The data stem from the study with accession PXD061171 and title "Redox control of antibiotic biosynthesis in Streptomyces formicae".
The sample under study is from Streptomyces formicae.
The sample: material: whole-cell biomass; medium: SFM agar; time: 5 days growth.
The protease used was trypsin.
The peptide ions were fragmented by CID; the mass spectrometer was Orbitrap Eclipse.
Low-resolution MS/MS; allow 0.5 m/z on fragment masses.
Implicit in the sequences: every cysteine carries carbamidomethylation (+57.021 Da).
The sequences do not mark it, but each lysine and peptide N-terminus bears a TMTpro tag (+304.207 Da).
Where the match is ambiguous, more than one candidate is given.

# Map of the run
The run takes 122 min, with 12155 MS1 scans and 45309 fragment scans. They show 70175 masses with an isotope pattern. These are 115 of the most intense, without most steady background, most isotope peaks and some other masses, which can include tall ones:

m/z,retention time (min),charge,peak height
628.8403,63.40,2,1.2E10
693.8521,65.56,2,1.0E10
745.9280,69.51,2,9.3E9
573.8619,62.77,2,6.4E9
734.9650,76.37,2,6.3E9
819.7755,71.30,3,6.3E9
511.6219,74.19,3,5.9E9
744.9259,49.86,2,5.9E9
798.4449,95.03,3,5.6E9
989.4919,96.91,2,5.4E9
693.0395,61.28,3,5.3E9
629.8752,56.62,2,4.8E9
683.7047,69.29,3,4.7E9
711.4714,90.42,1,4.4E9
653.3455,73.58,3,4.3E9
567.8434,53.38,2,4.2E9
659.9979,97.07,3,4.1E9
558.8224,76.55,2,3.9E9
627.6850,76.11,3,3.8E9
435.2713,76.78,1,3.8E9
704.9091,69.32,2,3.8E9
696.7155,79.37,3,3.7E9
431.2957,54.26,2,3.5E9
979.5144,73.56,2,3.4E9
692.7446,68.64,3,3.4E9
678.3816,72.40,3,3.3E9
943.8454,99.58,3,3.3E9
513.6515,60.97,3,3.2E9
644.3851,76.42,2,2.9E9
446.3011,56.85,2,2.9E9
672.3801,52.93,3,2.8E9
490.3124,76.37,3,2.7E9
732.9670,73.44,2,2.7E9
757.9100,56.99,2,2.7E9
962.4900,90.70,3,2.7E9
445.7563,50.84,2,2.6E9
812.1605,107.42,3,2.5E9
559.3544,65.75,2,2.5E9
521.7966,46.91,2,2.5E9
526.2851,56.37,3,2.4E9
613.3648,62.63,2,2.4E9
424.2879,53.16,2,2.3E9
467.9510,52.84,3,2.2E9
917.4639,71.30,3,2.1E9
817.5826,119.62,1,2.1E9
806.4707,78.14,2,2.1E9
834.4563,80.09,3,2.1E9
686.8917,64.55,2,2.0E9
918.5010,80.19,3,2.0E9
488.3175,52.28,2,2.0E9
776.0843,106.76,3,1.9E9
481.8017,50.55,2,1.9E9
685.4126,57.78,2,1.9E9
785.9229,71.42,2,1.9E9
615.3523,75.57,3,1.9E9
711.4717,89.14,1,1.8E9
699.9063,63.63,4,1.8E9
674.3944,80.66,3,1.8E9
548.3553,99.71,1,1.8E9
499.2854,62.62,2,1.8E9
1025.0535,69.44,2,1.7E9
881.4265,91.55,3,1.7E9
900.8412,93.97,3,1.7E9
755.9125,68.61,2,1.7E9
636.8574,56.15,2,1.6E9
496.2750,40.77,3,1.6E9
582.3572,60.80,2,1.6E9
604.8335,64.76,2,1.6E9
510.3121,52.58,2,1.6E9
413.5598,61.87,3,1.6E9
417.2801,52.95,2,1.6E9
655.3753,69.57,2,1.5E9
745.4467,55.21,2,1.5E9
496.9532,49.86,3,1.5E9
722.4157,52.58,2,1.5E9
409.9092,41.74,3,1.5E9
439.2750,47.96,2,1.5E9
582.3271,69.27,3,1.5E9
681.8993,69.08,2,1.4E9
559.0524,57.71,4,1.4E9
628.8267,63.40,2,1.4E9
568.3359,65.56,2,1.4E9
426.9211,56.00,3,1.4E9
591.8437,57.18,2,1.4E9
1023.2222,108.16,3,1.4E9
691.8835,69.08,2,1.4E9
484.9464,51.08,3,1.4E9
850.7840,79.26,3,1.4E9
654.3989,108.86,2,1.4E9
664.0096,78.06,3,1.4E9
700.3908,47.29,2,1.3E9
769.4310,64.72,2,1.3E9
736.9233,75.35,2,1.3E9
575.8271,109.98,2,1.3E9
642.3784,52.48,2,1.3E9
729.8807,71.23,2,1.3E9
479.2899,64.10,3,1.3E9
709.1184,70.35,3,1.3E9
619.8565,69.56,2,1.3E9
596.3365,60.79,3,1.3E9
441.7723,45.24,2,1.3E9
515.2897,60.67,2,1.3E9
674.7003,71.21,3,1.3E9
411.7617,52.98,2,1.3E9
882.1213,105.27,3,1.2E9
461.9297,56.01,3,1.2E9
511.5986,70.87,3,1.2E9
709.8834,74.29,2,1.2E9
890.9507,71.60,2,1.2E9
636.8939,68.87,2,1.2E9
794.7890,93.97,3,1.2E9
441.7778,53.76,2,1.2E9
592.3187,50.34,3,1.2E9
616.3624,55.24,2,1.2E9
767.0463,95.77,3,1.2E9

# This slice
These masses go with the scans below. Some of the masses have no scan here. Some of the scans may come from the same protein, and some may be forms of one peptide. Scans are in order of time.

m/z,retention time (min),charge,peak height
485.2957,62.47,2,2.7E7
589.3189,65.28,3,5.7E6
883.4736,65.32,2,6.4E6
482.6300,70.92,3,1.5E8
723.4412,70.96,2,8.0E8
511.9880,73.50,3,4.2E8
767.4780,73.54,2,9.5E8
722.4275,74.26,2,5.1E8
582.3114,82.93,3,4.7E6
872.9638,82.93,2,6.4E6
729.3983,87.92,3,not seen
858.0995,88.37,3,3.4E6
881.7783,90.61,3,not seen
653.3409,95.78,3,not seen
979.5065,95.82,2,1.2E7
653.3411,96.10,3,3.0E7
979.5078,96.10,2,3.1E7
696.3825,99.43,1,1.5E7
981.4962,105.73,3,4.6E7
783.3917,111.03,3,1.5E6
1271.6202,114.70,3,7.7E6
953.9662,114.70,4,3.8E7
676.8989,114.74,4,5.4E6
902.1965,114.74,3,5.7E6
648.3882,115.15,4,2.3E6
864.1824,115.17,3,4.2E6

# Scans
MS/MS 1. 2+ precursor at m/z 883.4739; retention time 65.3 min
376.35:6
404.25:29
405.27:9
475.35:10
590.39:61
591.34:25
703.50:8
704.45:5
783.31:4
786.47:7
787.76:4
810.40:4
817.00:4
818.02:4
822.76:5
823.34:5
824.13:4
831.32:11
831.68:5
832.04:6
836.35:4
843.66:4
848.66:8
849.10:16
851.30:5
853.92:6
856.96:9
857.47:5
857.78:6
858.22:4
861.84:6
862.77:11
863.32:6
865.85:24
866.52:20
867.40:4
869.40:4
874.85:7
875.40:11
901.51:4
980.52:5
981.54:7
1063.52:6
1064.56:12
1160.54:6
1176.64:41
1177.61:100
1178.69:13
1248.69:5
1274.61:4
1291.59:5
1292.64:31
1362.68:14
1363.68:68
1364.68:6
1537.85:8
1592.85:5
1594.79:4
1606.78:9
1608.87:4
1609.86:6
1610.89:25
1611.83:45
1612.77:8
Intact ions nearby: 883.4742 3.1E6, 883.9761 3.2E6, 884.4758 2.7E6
Peak identities:
  786.47 y7
  1063.52 y9
  1176.64 y10
  1291.59 y11
  1362.68 y12
  475.35 b2
  590.39 b3
  703.50 b4
  866.52 b5
  980.52 b6
  1274.61 y11-NH3
  376.35 a1
  404.25 y3 or b1
  875.40 prec-NH3++
  591.34 b3 isotope
  704.45 b4 isotope
  867.40 b5 isotope
Sequences that fit:
1. VADLYNGPIDQTR	99%
From: cAMP-binding proteins-catabolite gene activator and regulatory subunit of cAMP-dependent protein kinase (KY5_2744, A0A291Q809)

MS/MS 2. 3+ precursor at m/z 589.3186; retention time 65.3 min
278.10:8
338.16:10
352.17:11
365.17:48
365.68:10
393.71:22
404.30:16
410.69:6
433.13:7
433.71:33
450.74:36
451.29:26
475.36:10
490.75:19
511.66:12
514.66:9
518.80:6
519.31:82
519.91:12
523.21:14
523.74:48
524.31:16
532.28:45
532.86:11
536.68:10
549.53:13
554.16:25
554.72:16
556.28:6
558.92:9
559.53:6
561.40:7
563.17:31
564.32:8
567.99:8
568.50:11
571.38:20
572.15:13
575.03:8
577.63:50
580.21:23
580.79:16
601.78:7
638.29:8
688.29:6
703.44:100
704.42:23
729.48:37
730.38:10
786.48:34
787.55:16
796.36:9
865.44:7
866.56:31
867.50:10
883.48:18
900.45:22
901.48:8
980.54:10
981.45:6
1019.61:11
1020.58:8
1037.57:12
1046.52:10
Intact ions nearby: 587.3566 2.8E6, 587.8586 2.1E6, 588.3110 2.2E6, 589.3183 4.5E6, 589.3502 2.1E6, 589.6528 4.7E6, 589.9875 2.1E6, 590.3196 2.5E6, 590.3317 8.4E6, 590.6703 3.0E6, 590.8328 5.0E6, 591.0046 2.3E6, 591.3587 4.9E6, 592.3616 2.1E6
Same neutral mass as scan 1, in a different charge state and at about the same time. Shared peaks include that scan's b2, b4, b5, b6 and y7.
Peak identities:
  519.31 y4
  729.48 y6
  365.17 y6++
  786.48 y7
  393.71 y7++
  900.45 y8
  450.74 y8++
  532.28 y9++
  475.36 b2
  703.44 b4
  866.56 b5
  980.54 b6
  490.75 b6++
  1037.57 b7
  567.99 b8++
  883.48 y8-NH3
  1046.52 y9-NH3
  1019.61 b7-H2O
  558.92 b8-H2O++
  404.30 y3 or b1
  704.42 b4 isotope
  730.38 y6 isotope
  787.55 y7 isotope
  867.50 b5 isotope
  901.48 y8 isotope
  981.45 b6 isotope
Sequences that fit:
1. VADLYNGPIDQTR	99%
From: cAMP-binding proteins-catabolite gene activator and regulatory subunit of cAMP-dependent protein kinase (KY5_2744, A0A291Q809)

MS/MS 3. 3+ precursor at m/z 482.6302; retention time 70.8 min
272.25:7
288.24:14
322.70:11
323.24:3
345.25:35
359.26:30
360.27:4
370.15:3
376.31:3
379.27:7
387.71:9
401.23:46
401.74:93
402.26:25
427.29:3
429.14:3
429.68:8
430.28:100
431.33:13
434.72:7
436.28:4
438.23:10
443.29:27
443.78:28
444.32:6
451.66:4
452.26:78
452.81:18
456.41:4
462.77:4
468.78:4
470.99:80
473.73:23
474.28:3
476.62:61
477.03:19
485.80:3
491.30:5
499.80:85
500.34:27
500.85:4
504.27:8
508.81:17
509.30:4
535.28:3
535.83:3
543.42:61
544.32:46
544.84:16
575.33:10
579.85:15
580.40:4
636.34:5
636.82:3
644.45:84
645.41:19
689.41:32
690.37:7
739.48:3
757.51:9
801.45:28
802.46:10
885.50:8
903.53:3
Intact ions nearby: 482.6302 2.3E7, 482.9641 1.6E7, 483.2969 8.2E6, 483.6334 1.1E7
Peak identities:
  288.24 y2
  359.26 y3
  430.28 y4
  543.42 y5
  272.25 y5++
  644.45 y6
  322.70 y6++
  757.51 y7
  379.27 y7++
  436.28 y8++
  376.31 b1
  504.27 b2
  575.33 b3
  689.41 b4
  401.74 b5++
  903.53 b6
  452.26 b6++
  508.81 b7++
  579.85 b9++
  739.48 y7-H2O
  885.50 b6-H2O
  443.29 b6-H2O++
  499.80 b7-H2O++
  476.62 prec-H2O+++
  360.27 y3 isotope
  431.33 y4 isotope
  645.41 y6 isotope
  690.37 b4 isotope
Sequences that fit:
1. AQANLTIAALR	99%
From: cAMP-binding proteins-catabolite gene activator and regulatory subunit of cAMP-dependent protein kinase (KY5_2744, A0A291Q809)

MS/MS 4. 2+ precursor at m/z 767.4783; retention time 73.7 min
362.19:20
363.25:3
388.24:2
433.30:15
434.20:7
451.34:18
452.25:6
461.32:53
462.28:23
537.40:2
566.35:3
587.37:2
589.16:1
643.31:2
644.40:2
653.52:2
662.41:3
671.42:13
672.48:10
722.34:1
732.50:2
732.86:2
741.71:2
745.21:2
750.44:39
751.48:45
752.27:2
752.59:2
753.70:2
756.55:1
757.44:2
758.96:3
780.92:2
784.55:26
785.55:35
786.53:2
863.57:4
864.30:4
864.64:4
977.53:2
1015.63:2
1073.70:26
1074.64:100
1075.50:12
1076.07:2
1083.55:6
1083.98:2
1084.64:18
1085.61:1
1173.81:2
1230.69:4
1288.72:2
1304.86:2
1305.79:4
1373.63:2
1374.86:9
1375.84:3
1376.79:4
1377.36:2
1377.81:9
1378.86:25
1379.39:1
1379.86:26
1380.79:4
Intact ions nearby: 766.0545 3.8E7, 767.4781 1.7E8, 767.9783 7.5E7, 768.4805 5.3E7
Peak identities:
  451.34 y1
  566.35 y2
  750.44 y4
  1073.70 y7
  362.19 b1
  461.32 b2
  671.42 b4
  784.55 b5
  1083.55 b8
  732.50 y4-H2O
  433.30 a2 or y1-H2O
  363.25 b1 isotope
  452.25 y1 isotope
Sequences that fit:
1. GVPLLPSDK	99%
From: cAMP-binding proteins-catabolite gene activator and regulatory subunit of cAMP-dependent protein kinase (KY5_2744, A0A291Q809)

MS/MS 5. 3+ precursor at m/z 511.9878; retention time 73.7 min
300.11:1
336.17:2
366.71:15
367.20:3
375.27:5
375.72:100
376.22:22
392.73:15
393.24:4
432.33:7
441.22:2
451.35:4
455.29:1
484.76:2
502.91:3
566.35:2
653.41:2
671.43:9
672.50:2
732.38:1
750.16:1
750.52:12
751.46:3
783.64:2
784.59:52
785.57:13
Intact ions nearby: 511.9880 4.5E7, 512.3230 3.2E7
Same neutral mass as scan 4, in a different charge state and at about the same time. Shared peaks include scan 4's b4, b5, y1, y2 and y4.
Peak identities:
  451.35 y1
  566.35 y2
  653.41 y3
  750.52 y4
  375.72 y4++
  671.43 b4
  784.59 b5
  392.73 b5++
  484.76 b7++
  366.71 y4-H2O++
  672.50 b4 isotope
  751.46 y4 isotope
  785.57 b5 isotope
Sequences that fit:
1. GVPLLPSDK	99%
From: cAMP-binding proteins-catabolite gene activator and regulatory subunit of cAMP-dependent protein kinase (KY5_2744, A0A291Q809)

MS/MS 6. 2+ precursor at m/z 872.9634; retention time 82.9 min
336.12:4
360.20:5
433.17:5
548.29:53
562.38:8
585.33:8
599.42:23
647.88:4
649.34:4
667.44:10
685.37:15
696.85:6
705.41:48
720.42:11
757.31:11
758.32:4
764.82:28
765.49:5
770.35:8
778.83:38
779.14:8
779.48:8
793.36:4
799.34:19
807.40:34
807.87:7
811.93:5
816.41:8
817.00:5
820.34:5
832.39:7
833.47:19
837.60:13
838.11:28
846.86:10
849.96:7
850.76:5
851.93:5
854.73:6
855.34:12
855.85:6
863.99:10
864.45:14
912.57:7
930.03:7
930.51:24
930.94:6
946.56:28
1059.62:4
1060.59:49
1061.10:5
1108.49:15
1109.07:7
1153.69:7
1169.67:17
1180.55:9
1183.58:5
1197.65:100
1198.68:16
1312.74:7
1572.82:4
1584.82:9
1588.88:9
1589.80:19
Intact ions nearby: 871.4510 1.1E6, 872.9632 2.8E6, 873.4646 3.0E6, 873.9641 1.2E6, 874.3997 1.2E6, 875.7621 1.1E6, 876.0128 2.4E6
Peak identities:
  336.12 y3
  548.29 y5
  685.37 y6
  799.34 y7
  912.57 y8
  1183.58 y11
  1312.74 y12
  562.38 b2
  649.34 b3
  720.42 b4
  833.47 b5
  946.56 b6
  1060.59 b7
  1197.65 b8
  599.42 b8++
  705.41 b10++
  778.83 b11++
  807.40 b12++
  816.41 b5-NH3
  1180.55 b8-NH3
  1169.67 a8
  863.99 prec-H2O++
  1198.68 b8 isotope
Sequences that fit:
1. QESALLNHPDFGL	99%
From: cAMP-binding proteins-catabolite gene activator and regulatory subunit of cAMP-dependent protein kinase (KY5_2744, A0A291Q809)

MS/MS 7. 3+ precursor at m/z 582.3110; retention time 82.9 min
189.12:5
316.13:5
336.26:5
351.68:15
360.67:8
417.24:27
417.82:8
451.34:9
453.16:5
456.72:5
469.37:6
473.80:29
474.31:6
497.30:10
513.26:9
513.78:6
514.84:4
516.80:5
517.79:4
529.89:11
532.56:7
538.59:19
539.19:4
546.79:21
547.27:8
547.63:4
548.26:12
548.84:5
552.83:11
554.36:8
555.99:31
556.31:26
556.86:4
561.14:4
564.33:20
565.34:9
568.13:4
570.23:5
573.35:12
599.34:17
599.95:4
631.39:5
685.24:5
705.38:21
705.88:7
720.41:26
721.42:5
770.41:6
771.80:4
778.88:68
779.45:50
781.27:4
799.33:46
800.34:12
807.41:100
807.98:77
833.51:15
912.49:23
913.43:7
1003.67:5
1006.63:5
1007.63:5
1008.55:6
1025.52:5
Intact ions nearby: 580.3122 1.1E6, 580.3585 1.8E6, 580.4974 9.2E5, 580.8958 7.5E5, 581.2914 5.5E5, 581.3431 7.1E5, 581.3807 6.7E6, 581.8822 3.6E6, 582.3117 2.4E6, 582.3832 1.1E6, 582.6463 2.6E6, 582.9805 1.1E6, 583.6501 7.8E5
The same neutral mass as scan 6, in a different charge state and at about the same time. Shared peaks include scan 6's b8++, b10++, b11++, b12++, y3, y5, y7 and y8.
Peak identities:
  189.12 y2
  336.26 y3
  451.34 y4
  548.26 y5
  799.33 y7
  912.49 y8
  456.72 y8++
  1025.52 y9
  513.26 y9++
  548.84 y10++
  720.41 b4
  360.67 b4++
  833.51 b5
  417.24 b5++
  473.80 b6++
  599.34 b8++
  705.38 b10++
  778.88 b11++
  807.41 b12++
  1008.55 y9-NH3
  631.39 b3-H2O
  721.42 b4 isotope
  800.34 y7 isotope
  913.43 y8 isotope
Sequences that fit:
1. QESALLNHPDFGL	99%
From: cAMP-binding proteins-catabolite gene activator and regulatory subunit of cAMP-dependent protein kinase (KY5_2744, A0A291Q809)

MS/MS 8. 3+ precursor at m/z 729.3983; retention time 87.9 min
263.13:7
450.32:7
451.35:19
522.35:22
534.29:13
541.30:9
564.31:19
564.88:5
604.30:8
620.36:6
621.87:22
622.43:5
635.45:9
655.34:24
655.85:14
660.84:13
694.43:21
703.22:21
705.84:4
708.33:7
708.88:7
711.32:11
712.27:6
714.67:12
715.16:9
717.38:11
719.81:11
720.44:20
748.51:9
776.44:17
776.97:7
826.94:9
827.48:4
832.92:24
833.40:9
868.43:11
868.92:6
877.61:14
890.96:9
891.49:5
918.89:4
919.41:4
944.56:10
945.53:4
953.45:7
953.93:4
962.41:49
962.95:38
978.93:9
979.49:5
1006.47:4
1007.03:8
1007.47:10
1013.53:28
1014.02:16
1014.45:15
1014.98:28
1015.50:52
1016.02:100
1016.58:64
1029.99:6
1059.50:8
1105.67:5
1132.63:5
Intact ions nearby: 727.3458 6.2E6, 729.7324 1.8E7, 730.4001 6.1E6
Peak identities:
  451.35 y1
  522.35 y2
  635.45 y3
  748.51 y4
  877.61 y5
  564.31 y7++
  621.87 y8++
  826.94 y12++
  890.96 y14++
  534.29 b3
  944.56 b7
  1059.50 b8
  655.34 b10++
  719.81 b11++
  776.44 b12++
  832.92 b13++
  868.43 b14++
  945.53 b7 isotope
Sequences that fit:
1. TGAPTPDDLDELLAK with a sodium ion in place of a proton (+21.982 Da); the site is not settled	90%
From: cAMP-binding proteins-catabolite gene activator and regulatory subunit of cAMP-dependent protein kinase (KY5_2744, A0A291Q809)

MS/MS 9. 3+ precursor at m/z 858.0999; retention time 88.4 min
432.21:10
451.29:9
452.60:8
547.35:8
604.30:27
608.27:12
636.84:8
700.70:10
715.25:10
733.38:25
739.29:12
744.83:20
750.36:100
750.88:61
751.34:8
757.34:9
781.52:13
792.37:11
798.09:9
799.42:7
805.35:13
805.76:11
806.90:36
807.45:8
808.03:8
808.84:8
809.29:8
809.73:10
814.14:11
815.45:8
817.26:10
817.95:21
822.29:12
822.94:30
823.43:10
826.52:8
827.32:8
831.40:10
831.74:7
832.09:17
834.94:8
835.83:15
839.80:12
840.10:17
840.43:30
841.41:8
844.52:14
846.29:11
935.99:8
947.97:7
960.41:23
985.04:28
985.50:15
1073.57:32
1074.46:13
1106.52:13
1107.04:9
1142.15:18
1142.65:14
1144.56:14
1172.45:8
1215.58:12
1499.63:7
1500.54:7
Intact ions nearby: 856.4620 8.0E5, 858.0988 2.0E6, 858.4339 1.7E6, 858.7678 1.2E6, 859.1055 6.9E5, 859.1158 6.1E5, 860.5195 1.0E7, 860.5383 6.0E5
Peak identities:
  432.21 y4
  547.35 y5
  604.30 y6
  733.38 y7
  960.41 y9
  1073.57 y10
  781.52 b4
  1144.56 b7
  1215.58 b8
  636.84 b9++
  750.36 b11++
  806.90 b12++
  985.04 b15++
  1106.52 b18++
  1142.15 b19++
  798.09 b12-H2O++
  715.25 y14++ or y7-H2O
  1074.46 y10 isotope
Sequences that fit:
1. FTEVSFEAGQVIVQEGDAADR	99%
From: cAMP-binding proteins-catabolite gene activator and regulatory subunit of cAMP-dependent protein kinase (KY5_2744, A0A291Q809)

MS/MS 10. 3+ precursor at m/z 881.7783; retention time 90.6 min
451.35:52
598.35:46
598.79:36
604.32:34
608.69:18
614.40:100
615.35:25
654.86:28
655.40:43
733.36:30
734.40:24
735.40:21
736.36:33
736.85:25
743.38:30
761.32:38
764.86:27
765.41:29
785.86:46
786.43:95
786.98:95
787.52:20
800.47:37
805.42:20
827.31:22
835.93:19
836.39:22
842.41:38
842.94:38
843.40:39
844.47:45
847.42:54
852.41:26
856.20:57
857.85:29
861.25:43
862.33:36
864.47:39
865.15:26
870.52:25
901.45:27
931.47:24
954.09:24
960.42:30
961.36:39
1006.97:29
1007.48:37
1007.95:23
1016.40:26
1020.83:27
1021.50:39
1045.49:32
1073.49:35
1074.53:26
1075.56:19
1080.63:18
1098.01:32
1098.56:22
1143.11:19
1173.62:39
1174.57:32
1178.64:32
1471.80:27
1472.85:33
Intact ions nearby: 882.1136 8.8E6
Compared with scan 9, this peptide measures about 71.04 Da heavier. The peaks in common include scan 9's y6, y7, y9 and y10. Moved by the same mass, divided by the ion's charge: scan 9's b4 to 852.41 (b5 here), b11++ to 785.86 (b12++ here), b15++ to 1020.83 (b16++ here).
Peak identities:
  604.32 y6
  733.36 y7
  861.25 y8
  960.42 y9
  1073.49 y10
  852.41 b5
  1471.80 b11
  736.36 b11++
  785.86 b12++
  842.94 b13++
  1020.83 b16++
  1074.53 y10 isotope
Sequences that fit:
1. AFTEVSFEAGQVIVQEGDAADR	90%
From: cAMP-binding proteins-catabolite gene activator and regulatory subunit of cAMP-dependent protein kinase (KY5_2744, A0A291Q809)

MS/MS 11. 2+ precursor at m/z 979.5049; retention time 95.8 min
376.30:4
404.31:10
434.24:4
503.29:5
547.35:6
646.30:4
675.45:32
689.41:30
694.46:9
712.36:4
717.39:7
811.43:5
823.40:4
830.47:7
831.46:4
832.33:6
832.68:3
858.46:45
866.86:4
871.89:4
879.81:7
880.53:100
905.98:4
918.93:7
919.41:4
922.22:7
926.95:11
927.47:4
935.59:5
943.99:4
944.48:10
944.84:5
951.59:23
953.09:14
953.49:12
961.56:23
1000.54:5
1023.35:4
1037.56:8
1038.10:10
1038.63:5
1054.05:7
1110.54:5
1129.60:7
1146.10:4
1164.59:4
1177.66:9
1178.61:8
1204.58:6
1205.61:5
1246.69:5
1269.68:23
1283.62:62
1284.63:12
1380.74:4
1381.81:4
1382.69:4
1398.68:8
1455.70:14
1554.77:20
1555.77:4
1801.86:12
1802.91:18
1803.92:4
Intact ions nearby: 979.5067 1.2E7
Peak identities:
  689.41 y6
  951.59 y8
  1283.62 y11
  1398.68 y12
  1455.70 y13
  1554.77 y14
  404.31 b1
  503.29 b2
  675.45 b4
  1269.68 b9
  1382.69 b10
  1380.74 y12-H2O
  376.30 a1
  1284.63 y11 isotope
  1381.81 y12-H2O isotope
  1555.77 y14 isotope
Sequences that fit:
1. VVGDGQFFDLGAWSR	99%
From: cAMP-binding proteins-catabolite gene activator and regulatory subunit of cAMP-dependent protein kinase (KY5_2744, A0A291Q809)

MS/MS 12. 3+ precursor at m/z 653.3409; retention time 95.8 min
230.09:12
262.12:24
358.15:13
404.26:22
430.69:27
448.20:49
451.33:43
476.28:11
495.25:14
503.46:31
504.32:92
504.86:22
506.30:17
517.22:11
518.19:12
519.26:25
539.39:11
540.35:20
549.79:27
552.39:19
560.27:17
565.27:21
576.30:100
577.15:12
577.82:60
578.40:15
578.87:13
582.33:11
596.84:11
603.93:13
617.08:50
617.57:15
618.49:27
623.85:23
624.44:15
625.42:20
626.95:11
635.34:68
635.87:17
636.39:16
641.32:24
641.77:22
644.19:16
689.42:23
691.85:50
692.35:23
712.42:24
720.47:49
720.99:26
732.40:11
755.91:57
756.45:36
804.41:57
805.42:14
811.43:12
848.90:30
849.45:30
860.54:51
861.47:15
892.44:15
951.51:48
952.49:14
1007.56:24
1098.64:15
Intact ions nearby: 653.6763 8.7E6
The same neutral mass as scan 11, at another charge and at about the same time. Recurring here: scan 11's b1, b2, y6 and y8.
Peak identities:
  262.12 y2
  448.20 y3
  519.26 y4
  576.30 y5
  689.42 y6
  804.41 y7
  951.51 y8
  476.28 y8++
  1098.64 y9
  549.79 y9++
  404.26 b1
  503.46 b2
  732.40 b5
  860.54 b6
  1007.56 b7
  504.32 b7++
  577.82 b8++
  635.34 b9++
  691.85 b10++
  720.47 b11++
  755.91 b12++
  848.90 b13++
  892.44 b14++
  495.25 b7-H2O++
  577.15 y5 isotope
  805.42 y7 isotope
  861.47 b6 isotope
  952.49 y8 isotope
Sequences that fit:
1. VVGDGQFFDLGAWSR	99%
From: cAMP-binding proteins-catabolite gene activator and regulatory subunit of cAMP-dependent protein kinase (KY5_2744, A0A291Q809)

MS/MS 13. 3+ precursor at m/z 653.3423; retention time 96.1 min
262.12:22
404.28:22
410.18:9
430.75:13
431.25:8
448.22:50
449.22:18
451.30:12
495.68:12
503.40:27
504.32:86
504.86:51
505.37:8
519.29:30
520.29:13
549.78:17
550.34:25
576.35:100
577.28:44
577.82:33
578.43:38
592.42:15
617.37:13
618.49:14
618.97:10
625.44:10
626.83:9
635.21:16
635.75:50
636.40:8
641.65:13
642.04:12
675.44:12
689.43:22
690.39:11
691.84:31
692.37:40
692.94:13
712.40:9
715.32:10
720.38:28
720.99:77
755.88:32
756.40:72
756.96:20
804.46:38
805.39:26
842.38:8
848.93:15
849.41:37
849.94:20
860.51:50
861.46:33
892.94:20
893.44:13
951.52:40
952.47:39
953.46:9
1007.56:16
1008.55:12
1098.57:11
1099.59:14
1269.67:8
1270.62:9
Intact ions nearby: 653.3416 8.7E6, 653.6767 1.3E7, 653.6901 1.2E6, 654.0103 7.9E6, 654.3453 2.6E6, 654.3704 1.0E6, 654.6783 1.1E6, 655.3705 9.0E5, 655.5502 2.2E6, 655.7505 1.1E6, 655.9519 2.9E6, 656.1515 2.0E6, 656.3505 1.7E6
The same precursor as scan 12 and at about the same time. Shared peaks include that scan's y3, y4, y5, y6, y7, y8, y9 and y9++.
Peak identities:
  262.12 y2
  448.22 y3
  519.29 y4
  576.35 y5
  689.43 y6
  804.46 y7
  951.52 y8
  1098.57 y9
  549.78 y9++
  404.28 b1
  503.40 b2
  675.44 b4
  860.51 b6
  1007.56 b7
  504.32 b7++
  577.82 b8++
  1269.67 b9
  635.75 b9++
  692.37 b10++
  720.38 b11++
  755.88 b12++
  849.41 b13++
  892.94 b14++
  431.25 y3-NH3
  449.22 y3 isotope
  520.29 y4 isotope
  577.28 y5 isotope
  690.39 y6 isotope
  861.46 b6 isotope
  1008.55 b7 isotope
Sequences that fit:
1. VVGDGQFFDLGAWSR	99%
From: cAMP-binding proteins-catabolite gene activator and regulatory subunit of cAMP-dependent protein kinase (KY5_2744, A0A291Q809)

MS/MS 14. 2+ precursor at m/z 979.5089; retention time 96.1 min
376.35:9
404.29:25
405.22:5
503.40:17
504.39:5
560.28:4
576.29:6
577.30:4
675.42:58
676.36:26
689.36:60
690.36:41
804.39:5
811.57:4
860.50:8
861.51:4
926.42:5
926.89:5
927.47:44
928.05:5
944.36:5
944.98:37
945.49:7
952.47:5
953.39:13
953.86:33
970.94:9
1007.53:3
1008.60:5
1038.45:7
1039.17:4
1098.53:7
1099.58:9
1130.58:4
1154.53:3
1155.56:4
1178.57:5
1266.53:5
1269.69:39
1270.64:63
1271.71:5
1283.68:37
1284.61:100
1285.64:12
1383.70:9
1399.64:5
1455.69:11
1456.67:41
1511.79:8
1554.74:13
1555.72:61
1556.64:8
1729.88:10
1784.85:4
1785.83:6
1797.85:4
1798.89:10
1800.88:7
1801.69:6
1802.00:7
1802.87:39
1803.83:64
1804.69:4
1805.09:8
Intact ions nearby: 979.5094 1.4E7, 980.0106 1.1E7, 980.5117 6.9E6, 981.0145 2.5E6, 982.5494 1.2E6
Same neutral mass as scan 13, in a different charge state and at about the same time. The peaks in common include that scan's b4, b6, b7, b9, y5, y6, y7 and y9.
Peak identities:
  576.29 y5
  689.36 y6
  804.39 y7
  1098.53 y9
  1283.68 y11
  1455.69 y13
  1554.74 y14
  404.29 b1
  503.40 b2
  560.28 b3
  675.42 b4
  860.50 b6
  1007.53 b7
  1154.53 b8
  1269.69 b9
  1266.53 y11-NH3
  376.35 a1
  405.22 b1 isotope
  504.39 b2 isotope
  676.36 b4 isotope
  861.51 b6 isotope
Sequences that fit:
1. VVGDGQFFDLGAWSR	99%
From: cAMP-binding proteins-catabolite gene activator and regulatory subunit of cAMP-dependent protein kinase (KY5_2744, A0A291Q809)

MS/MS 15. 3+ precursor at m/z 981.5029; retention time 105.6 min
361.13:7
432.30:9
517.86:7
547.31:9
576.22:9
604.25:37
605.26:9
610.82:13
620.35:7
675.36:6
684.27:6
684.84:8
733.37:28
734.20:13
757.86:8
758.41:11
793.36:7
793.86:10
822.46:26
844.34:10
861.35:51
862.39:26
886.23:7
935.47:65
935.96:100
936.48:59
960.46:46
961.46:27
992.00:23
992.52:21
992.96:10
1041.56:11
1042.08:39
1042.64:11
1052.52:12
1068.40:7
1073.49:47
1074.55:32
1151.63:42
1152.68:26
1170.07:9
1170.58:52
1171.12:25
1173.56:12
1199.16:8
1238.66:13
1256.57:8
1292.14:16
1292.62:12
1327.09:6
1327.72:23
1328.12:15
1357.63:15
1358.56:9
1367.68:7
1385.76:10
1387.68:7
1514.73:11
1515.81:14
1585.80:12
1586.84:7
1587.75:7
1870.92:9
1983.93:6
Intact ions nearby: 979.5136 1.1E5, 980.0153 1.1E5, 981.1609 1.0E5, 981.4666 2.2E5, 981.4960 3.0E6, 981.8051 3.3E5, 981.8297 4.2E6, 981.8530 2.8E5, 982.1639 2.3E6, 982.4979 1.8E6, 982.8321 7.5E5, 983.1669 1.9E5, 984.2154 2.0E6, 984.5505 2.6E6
Against scan 10, the neutral mass is about 299.17 Da heavier. Recurring here: that scan's y6, y7, y8, y9 and y10. Moved by the same mass, divided by the ion's charge: scan 10's b5 to 1151.63 (b8 here), b11++ to 886.23 (b14++ here).
Peak identities:
  361.13 y3
  432.30 y4
  547.31 y5
  604.25 y6
  733.37 y7
  861.35 y8
  960.46 y9
  1073.49 y10
  1357.63 y13
  675.36 b4
  822.46 b5
  1052.52 b7
  1151.63 b8
  1238.66 b9
  1385.76 b10
  1514.73 b11
  757.86 b11++
  1585.80 b12
  793.86 b12++
  886.23 b14++
  935.96 b15++
  992.00 b16++
  1041.56 b17++
  1256.57 b21++
  1292.14 b22++
  1327.09 b23++
  1367.68 b10-H2O
  576.22 b8++ or a3
  1170.07 y22++ or b19++
  605.26 y6 isotope
  734.20 y7 isotope
  862.39 y8 isotope
  961.46 y9 isotope
  1074.55 y10 isotope
  1152.68 b8 isotope
  1358.56 y13 isotope
  1586.84 b12 isotope
Sequences that fit:
1. LADAFTEVSFEAGQVIVQEGDAADR	90%
From: cAMP-binding proteins-catabolite gene activator and regulatory subunit of cAMP-dependent protein kinase (KY5_2744, A0A291Q809)

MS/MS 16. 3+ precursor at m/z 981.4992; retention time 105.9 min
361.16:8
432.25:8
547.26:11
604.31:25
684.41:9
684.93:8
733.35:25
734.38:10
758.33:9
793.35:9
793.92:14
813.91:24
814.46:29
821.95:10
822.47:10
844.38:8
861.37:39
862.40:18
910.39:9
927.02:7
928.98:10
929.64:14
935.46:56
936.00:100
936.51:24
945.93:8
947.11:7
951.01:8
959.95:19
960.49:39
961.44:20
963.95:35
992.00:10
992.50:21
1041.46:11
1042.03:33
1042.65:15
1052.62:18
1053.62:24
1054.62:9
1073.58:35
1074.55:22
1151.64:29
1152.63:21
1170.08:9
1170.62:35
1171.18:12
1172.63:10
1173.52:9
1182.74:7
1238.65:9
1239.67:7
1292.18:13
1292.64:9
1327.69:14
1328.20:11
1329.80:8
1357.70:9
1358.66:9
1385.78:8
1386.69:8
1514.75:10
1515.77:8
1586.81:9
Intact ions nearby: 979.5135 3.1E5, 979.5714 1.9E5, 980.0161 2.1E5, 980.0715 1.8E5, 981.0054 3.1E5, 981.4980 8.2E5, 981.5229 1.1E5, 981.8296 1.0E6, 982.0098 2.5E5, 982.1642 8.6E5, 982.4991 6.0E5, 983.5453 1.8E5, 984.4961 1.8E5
The same precursor as scan 15 and at about the same time. Recurring here: that scan's y4, y5, y6, y7, y8, y9, y10 and y13.
Peak identities:
  361.16 y3
  432.25 y4
  547.26 y5
  604.31 y6
  733.35 y7
  861.37 y8
  960.49 y9
  1073.58 y10
  1172.63 y11
  1357.70 y13
  945.93 y18++
  822.47 b5
  1052.62 b7
  1151.64 b8
  1238.65 b9
  1385.78 b10
  1514.75 b11
  793.35 b12++
  821.95 b13++
  935.46 b15++
  992.50 b16++
  1042.03 b17++
  1170.08 y22++ or b19++
  734.38 y7 isotope
  862.40 y8 isotope
  961.44 y9 isotope
  1074.55 y10 isotope
  1152.63 b8 isotope
  1173.52 y11 isotope
  1239.67 b9 isotope
  1358.66 y13 isotope
  1386.69 b10 isotope
  1515.77 b11 isotope
Sequences that fit:
1. LADAFTEVSFEAGQVIVQEGDAADR	99%
From: cAMP-binding proteins-catabolite gene activator and regulatory subunit of cAMP-dependent protein kinase (KY5_2744, A0A291Q809)

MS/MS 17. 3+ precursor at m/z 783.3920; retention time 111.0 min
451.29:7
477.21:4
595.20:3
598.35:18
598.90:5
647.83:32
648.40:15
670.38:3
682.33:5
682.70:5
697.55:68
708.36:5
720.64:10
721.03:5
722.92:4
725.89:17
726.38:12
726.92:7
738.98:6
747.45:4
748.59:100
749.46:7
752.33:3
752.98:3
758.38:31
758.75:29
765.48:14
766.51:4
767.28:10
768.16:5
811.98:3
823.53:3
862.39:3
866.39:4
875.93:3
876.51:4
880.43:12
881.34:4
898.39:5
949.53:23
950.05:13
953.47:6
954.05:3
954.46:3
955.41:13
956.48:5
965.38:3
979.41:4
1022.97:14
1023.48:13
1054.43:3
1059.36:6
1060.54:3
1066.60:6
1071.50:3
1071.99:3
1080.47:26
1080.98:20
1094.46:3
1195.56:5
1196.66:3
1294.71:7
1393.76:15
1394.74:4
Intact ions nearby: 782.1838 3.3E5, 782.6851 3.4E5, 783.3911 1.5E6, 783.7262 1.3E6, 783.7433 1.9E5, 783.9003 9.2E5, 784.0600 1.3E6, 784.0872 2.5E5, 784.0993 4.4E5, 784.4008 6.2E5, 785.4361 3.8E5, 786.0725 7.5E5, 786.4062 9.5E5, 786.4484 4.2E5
Peak identities:
  451.29 y4
  598.35 y5
  726.38 y6
  898.39 y8
  955.41 y9
  1054.43 y10
  953.47 b6
  1066.60 b7
  1195.56 b8
  1294.71 b9
  647.83 b9++
  1393.76 b10
  697.55 b10++
  725.89 b11++
  811.98 b13++
  875.93 b14++
  949.53 b15++
  1022.97 b16++
  1080.47 b17++
  708.36 y6-H2O
  880.43 y8-H2O
  1071.50 b17-H2O++
  881.34 y8-H2O isotope
  956.48 y9 isotope
  1196.66 b8 isotope
  1394.74 b10 isotope
Sequences that fit:
1. YGEDALLEVVGDGQFFDLG	90%
From: cAMP-binding proteins-catabolite gene activator and regulatory subunit of cAMP-dependent protein kinase (KY5_2744, A0A291Q809)

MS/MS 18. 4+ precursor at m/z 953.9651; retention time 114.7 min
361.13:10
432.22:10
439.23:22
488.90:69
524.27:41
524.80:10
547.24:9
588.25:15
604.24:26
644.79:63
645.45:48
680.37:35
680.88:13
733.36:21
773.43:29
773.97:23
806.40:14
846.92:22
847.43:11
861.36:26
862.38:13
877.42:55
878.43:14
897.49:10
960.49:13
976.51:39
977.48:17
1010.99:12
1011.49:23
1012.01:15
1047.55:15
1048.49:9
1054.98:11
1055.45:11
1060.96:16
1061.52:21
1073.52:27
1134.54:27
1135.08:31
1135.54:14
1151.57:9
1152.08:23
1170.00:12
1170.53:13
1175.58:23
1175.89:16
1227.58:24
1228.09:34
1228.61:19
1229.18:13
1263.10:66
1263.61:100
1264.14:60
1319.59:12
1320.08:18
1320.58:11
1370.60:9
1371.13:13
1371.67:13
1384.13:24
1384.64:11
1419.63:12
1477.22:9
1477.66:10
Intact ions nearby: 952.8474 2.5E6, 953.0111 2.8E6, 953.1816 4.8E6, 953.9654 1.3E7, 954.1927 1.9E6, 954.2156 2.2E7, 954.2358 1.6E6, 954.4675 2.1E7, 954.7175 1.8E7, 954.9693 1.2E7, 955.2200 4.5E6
Against scan 15, the neutral mass is about 870.34 Da heavier. Recurring here: that scan's y3, y4, y5, y6, y7, y8, y9 and y10. Moved by the same mass, divided by the ion's charge: scan 15's b15++ to 1371.13 (b24++ here), b17++ to 1477.22 (b26++ here).
Peak identities:
  361.13 y3
  432.22 y4
  547.24 y5
  604.24 y6
  733.36 y7
  861.36 y8
  960.49 y9
  1073.52 y10
  1060.96 y20++
  1134.54 y21++
  1170.53 y22++
  1227.58 y23++
  1263.10 y24++
  1319.59 y25++
  1384.13 y26++
  1419.63 y27++
  806.40 b5
  877.42 b6
  976.51 b7
  488.90 b7++
  1047.55 b8
  524.27 b8++
  1175.58 b9
  644.79 b10++
  680.37 b11++
  1011.49 b17++
  1054.98 b18++
  1371.13 b24++
  1477.22 b26++
  862.38 y8 isotope
  878.43 b6 isotope
  977.48 b7 isotope
  1048.49 b8 isotope
Sequences that fit:
1. EADDAAVAQLADAFTEVSFEAGQVIVQEGDAADR	99%
From: cAMP-binding proteins-catabolite gene activator and regulatory subunit of cAMP-dependent protein kinase (KY5_2744, A0A291Q809)

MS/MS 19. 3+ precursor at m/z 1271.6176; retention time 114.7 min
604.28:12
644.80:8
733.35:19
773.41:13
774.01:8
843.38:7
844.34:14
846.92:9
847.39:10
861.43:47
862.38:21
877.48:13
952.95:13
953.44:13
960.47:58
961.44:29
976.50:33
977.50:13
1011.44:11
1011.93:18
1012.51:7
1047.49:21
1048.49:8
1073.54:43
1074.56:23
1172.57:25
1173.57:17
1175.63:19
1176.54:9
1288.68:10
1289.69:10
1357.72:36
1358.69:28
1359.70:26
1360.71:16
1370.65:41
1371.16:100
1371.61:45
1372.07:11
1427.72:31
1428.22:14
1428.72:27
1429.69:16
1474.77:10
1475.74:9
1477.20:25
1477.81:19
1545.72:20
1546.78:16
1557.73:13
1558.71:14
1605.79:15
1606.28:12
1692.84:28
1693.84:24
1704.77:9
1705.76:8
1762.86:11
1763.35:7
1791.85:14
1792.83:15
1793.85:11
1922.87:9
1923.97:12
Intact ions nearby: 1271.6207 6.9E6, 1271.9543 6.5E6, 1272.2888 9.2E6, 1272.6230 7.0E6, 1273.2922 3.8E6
The same neutral mass as scan 18, at another charge and at about the same time. Recurring here: that scan's b9, b17++, b24++, y6, y7, y8, y9 and y10.
Peak identities:
  604.28 y6
  733.35 y7
  861.43 y8
  960.47 y9
  1073.54 y10
  1172.57 y11
  1357.72 y13
  1428.72 y14
  1557.73 y15
  1704.77 y16
  1791.85 y17
  877.48 b6
  976.50 b7
  1047.49 b8
  1175.63 b9
  1288.68 b10
  1474.77 b12
  1545.72 b13
  773.41 b13++
  1692.84 b14
  1922.87 b16
  1011.44 b17++
  1371.16 b24++
  1605.79 b28++
  843.38 y8-H2O
  844.34 y8-NH3
  862.38 y8 isotope
  961.44 y9 isotope
  977.50 b7 isotope
  1048.49 b8 isotope
  1074.56 y10 isotope
  1173.57 y11 isotope
  1176.54 b9 isotope
  1358.69 y13 isotope
  1429.69 y14 isotope
  1475.74 b12 isotope
  1546.78 b13 isotope
  1558.71 y15 isotope
  1693.84 b14 isotope
  1705.76 y16 isotope
  1792.83 y17 isotope
  1923.97 b16 isotope
Sequences that fit:
1. EADDAAVAQLADAFTEVSFEAGQVIVQEGDAADR	99%
From: cAMP-binding proteins-catabolite gene activator and regulatory subunit of cAMP-dependent protein kinase (KY5_2744, A0A291Q809)

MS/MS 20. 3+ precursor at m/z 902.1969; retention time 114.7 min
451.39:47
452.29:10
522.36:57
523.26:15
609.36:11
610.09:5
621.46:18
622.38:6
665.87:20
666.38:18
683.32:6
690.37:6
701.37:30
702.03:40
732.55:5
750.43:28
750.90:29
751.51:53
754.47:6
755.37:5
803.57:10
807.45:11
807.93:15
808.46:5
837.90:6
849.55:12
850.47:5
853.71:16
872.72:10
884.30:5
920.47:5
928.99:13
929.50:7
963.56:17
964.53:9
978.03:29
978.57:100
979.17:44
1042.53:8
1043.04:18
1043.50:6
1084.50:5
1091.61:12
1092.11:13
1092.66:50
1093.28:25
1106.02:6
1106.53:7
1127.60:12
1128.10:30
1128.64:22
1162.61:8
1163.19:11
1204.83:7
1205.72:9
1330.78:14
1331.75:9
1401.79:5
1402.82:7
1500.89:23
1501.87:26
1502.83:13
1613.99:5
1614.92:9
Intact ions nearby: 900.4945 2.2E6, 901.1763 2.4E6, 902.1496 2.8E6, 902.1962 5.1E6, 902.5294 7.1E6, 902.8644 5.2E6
Peak identities:
  451.39 y1
  522.36 y2
  621.46 y3
  750.43 y4
  849.55 y5
  963.56 y6
  1091.61 y7
  1204.83 y8
  1093.28 y18++
  690.37 b4
  803.57 b5
  609.36 b9++
  1330.78 b10
  665.87 b10++
  1401.79 b11
  701.37 b11++
  1500.89 b12
  750.90 b12++
  1613.99 b13
  807.93 b13++
  928.99 b15++
  978.03 b16++
  1043.04 b17++
  1092.11 b18++
  1128.10 b19++
  732.55 y4-H2O
  1128.64 b8-H2O
  452.29 y1 isotope
  523.26 y2 isotope
  622.38 y3 isotope
  850.47 y5 isotope
  964.53 y6 isotope
  1331.75 b10 isotope
  1501.87 b12 isotope
Sequences that fit:
1. NTAVLVEDAIAVLQNVEVAK	99%
From: cAMP-binding proteins-catabolite gene activator and regulatory subunit of cAMP-dependent protein kinase (KY5_2744, A0A291Q809)

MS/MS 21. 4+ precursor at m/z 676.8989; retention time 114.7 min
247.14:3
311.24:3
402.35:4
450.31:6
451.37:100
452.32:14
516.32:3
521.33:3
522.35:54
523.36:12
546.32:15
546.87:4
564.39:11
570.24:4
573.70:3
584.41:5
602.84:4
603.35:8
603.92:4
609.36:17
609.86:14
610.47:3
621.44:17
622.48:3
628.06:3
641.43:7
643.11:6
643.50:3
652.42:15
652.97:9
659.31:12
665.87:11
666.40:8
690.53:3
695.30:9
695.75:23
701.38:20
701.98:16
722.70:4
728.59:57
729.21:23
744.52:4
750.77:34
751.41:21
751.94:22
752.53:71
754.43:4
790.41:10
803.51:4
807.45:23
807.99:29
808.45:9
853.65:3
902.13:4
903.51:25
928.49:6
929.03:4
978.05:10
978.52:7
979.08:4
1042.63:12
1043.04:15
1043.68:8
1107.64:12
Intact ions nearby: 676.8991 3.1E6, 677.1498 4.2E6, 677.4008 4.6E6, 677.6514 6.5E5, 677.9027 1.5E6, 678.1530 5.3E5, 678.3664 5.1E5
The same neutral mass as scan 20, at another charge and at about the same time. Shared peaks include that scan's b10++, b11++, b13++, b16++, b17++, y1, y2 and y3.
Peak identities:
  451.37 y1
  522.35 y2
  621.44 y3
  311.24 y3++
  546.32 y7++
  602.84 y8++
  652.42 y9++
  744.52 y11++
  902.13 y14++
  690.53 b4
  803.51 b5
  665.87 b10++
  701.38 b11++
  751.41 b12++
  807.45 b13++
  928.49 b15++
  978.05 b16++
  1043.04 b17++
  452.32 y1 isotope
  523.36 y2 isotope
  622.48 y3 isotope
Sequences that fit:
1. NTAVLVEDAIAVLQNVEVAK	99%
From: cAMP-binding proteins-catabolite gene activator and regulatory subunit of cAMP-dependent protein kinase (KY5_2744, A0A291Q809)

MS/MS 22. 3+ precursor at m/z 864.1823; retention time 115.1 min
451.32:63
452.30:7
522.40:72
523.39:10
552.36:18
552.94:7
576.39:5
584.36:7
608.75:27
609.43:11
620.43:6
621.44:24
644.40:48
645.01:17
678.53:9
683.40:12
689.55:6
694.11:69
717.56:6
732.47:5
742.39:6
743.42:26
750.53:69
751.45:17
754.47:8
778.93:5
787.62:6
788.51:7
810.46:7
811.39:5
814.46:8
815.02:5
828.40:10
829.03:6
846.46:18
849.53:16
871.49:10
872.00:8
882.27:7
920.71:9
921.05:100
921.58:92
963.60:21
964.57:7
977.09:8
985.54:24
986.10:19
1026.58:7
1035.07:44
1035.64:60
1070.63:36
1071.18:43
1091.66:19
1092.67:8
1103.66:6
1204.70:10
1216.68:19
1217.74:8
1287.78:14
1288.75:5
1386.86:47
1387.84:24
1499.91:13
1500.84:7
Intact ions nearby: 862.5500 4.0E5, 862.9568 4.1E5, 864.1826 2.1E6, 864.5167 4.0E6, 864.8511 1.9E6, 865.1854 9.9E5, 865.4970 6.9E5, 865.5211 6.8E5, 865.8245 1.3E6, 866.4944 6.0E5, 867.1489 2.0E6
Against scan 21, the neutral mass is about 114.04 Da lighter. Recurring here: that scan's y1, y2 and y3. Shifted by that mass, divided by the ion's charge: scan 21's b4 to 576.39 (b3 here), b5 to 689.55 (b4 here), b10++ to 608.75 (b9++ here), b11++ to 644.40 (b10++ here), b12++ to 694.11 (b11++ here).
Peak identities:
  451.32 y1
  522.40 y2
  621.44 y3
  750.53 y4
  849.53 y5
  963.60 y6
  1091.66 y7
  1204.70 y8
  576.39 b3
  689.55 b4
  788.51 b5
  1103.66 b8
  552.36 b8++
  1216.68 b9
  608.75 b9++
  1287.78 b10
  644.40 b10++
  1386.86 b11
  694.11 b11++
  1499.91 b12
  814.46 b13++
  871.49 b14++
  921.05 b15++
  985.54 b16++
  1035.07 b17++
  1070.63 b18++
  732.47 y4-H2O
  452.30 y1 isotope
  523.39 y2 isotope
  751.45 y4 isotope
  964.57 y6 isotope
  1092.67 y7 isotope
  1217.74 b9 isotope
  1288.75 b10 isotope
  1387.84 b11 isotope
  1500.84 b12 isotope
Sequences that fit:
1. TAVLVEDAIAVLQNVEVAK	99%
From: cAMP-binding proteins-catabolite gene activator and regulatory subunit of cAMP-dependent protein kinase (KY5_2744, A0A291Q809)

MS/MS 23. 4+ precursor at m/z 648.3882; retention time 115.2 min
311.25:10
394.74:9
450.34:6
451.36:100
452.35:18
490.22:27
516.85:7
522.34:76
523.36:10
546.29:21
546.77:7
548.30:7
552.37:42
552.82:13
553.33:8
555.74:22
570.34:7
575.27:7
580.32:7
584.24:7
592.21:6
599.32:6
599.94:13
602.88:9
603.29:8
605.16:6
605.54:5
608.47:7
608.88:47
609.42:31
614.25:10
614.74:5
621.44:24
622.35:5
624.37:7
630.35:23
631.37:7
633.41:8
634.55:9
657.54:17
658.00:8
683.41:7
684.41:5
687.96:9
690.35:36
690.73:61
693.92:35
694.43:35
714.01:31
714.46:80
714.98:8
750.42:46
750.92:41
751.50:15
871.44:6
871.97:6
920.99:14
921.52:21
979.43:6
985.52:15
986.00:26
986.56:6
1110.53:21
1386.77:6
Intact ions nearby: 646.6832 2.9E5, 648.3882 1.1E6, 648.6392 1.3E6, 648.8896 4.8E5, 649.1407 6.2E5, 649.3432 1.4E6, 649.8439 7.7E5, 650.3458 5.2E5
The same neutral mass as scan 22, in a different charge state and at about the same time. Shared peaks include scan 22's b11, b11++, b14++, b15++, b16++, y1, y2 and y3.
Peak identities:
  451.36 y1
  522.34 y2
  621.44 y3
  311.25 y3++
  546.29 y7++
  602.88 y8++
  687.96 y10++
  394.74 b5++
  516.85 b7++
  552.37 b8++
  608.88 b9++
  1386.77 b11
  693.92 b11++
  750.92 b12++
  871.44 b14++
  921.52 b15++
  986.00 b16++
  599.94 b9-H2O++
  548.30 a3
  452.35 y1 isotope
  523.36 y2 isotope
  622.35 y3 isotope
Sequences that fit:
1. TAVLVEDAIAVLQNVEVAK	90%
From: cAMP-binding proteins-catabolite gene activator and regulatory subunit of cAMP-dependent protein kinase (KY5_2744, A0A291Q809)

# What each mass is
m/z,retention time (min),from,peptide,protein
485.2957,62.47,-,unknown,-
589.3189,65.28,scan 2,VADLYNGPIDQTR,cAMP-binding proteins-catabolite gene activator and regulatory subunit of cAMP-dependent protein kinase (A0A291Q809)
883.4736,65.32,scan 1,VADLYNGPIDQTR,cAMP-binding proteins-catabolite gene activator and regulatory subunit of cAMP-dependent protein kinase (A0A291Q809)
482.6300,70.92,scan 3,AQANLTIAALR,cAMP-binding proteins-catabolite gene activator and regulatory subunit of cAMP-dependent protein kinase (A0A291Q809)
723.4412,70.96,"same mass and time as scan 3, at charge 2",AQANLTIAALR,cAMP-binding proteins-catabolite gene activator and regulatory subunit of cAMP-dependent protein kinase (A0A291Q809)
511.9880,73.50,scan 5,GVPLLPSDK,cAMP-binding proteins-catabolite gene activator and regulatory subunit of cAMP-dependent protein kinase (A0A291Q809)
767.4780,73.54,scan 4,GVPLLPSDK,cAMP-binding proteins-catabolite gene activator and regulatory subunit of cAMP-dependent protein kinase (A0A291Q809)
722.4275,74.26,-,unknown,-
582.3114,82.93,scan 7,QESALLNHPDFGL,cAMP-binding proteins-catabolite gene activator and regulatory subunit of cAMP-dependent protein kinase (A0A291Q809)
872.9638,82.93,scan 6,QESALLNHPDFGL,cAMP-binding proteins-catabolite gene activator and regulatory subunit of cAMP-dependent protein kinase (A0A291Q809)
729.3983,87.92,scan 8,"TGAPTPDDLDELLAK, carrying a sodium ion in place of a proton (+21.982 Da) at an undetermined site",cAMP-binding proteins-catabolite gene activator and regulatory subunit of cAMP-dependent protein kinase (A0A291Q809)
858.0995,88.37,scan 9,FTEVSFEAGQVIVQEGDAADR,cAMP-binding proteins-catabolite gene activator and regulatory subunit of cAMP-dependent protein kinase (A0A291Q809)
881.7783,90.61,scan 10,AFTEVSFEAGQVIVQEGDAADR,cAMP-binding proteins-catabolite gene activator and regulatory subunit of cAMP-dependent protein kinase (A0A291Q809)
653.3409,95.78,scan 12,VVGDGQFFDLGAWSR,cAMP-binding proteins-catabolite gene activator and regulatory subunit of cAMP-dependent protein kinase (A0A291Q809)
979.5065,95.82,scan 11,VVGDGQFFDLGAWSR,cAMP-binding proteins-catabolite gene activator and regulatory subunit of cAMP-dependent protein kinase (A0A291Q809)
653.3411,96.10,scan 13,VVGDGQFFDLGAWSR,cAMP-binding proteins-catabolite gene activator and regulatory subunit of cAMP-dependent protein kinase (A0A291Q809)
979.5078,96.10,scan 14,VVGDGQFFDLGAWSR,cAMP-binding proteins-catabolite gene activator and regulatory subunit of cAMP-dependent protein kinase (A0A291Q809)
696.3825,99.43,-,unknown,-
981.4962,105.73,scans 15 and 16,LADAFTEVSFEAGQVIVQEGDAADR,cAMP-binding proteins-catabolite gene activator and regulatory subunit of cAMP-dependent protein kinase (A0A291Q809)
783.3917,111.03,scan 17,YGEDALLEVVGDGQFFDLG,cAMP-binding proteins-catabolite gene activator and regulatory subunit of cAMP-dependent protein kinase (A0A291Q809)
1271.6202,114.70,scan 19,EADDAAVAQLADAFTEVSFEAGQVIVQEGDAADR,cAMP-binding proteins-catabolite gene activator and regulatory subunit of cAMP-dependent protein kinase (A0A291Q809)
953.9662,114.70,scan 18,EADDAAVAQLADAFTEVSFEAGQVIVQEGDAADR,cAMP-binding proteins-catabolite gene activator and regulatory subunit of cAMP-dependent protein kinase (A0A291Q809)
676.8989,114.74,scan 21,NTAVLVEDAIAVLQNVEVAK,cAMP-binding proteins-catabolite gene activator and regulatory subunit of cAMP-dependent protein kinase (A0A291Q809)
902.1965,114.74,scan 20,NTAVLVEDAIAVLQNVEVAK,cAMP-binding proteins-catabolite gene activator and regulatory subunit of cAMP-dependent protein kinase (A0A291Q809)
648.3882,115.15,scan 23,TAVLVEDAIAVLQNVEVAK,cAMP-binding proteins-catabolite gene activator and regulatory subunit of cAMP-dependent protein kinase (A0A291Q809)
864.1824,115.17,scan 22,TAVLVEDAIAVLQNVEVAK,cAMP-binding proteins-catabolite gene activator and regulatory subunit of cAMP-dependent protein kinase (A0A291Q809)

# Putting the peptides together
- Scans 1, 2, 3, 4, 5, 6, 7, 8, 9, 10, 11, 12, 13, 14, 15, 16, 17, 18, 19, 20, 21, 22 and 23: 13 peptides of cAMP-binding proteins-catabolite gene activator and regulatory subunit of cAMP-dependent protein kinase (KY5_2744, A0A291Q809). These scans cover residues 86-119, 136-158, 254-277, 280-292, 306-320, 364-372 and 438-457 of its 462 residues.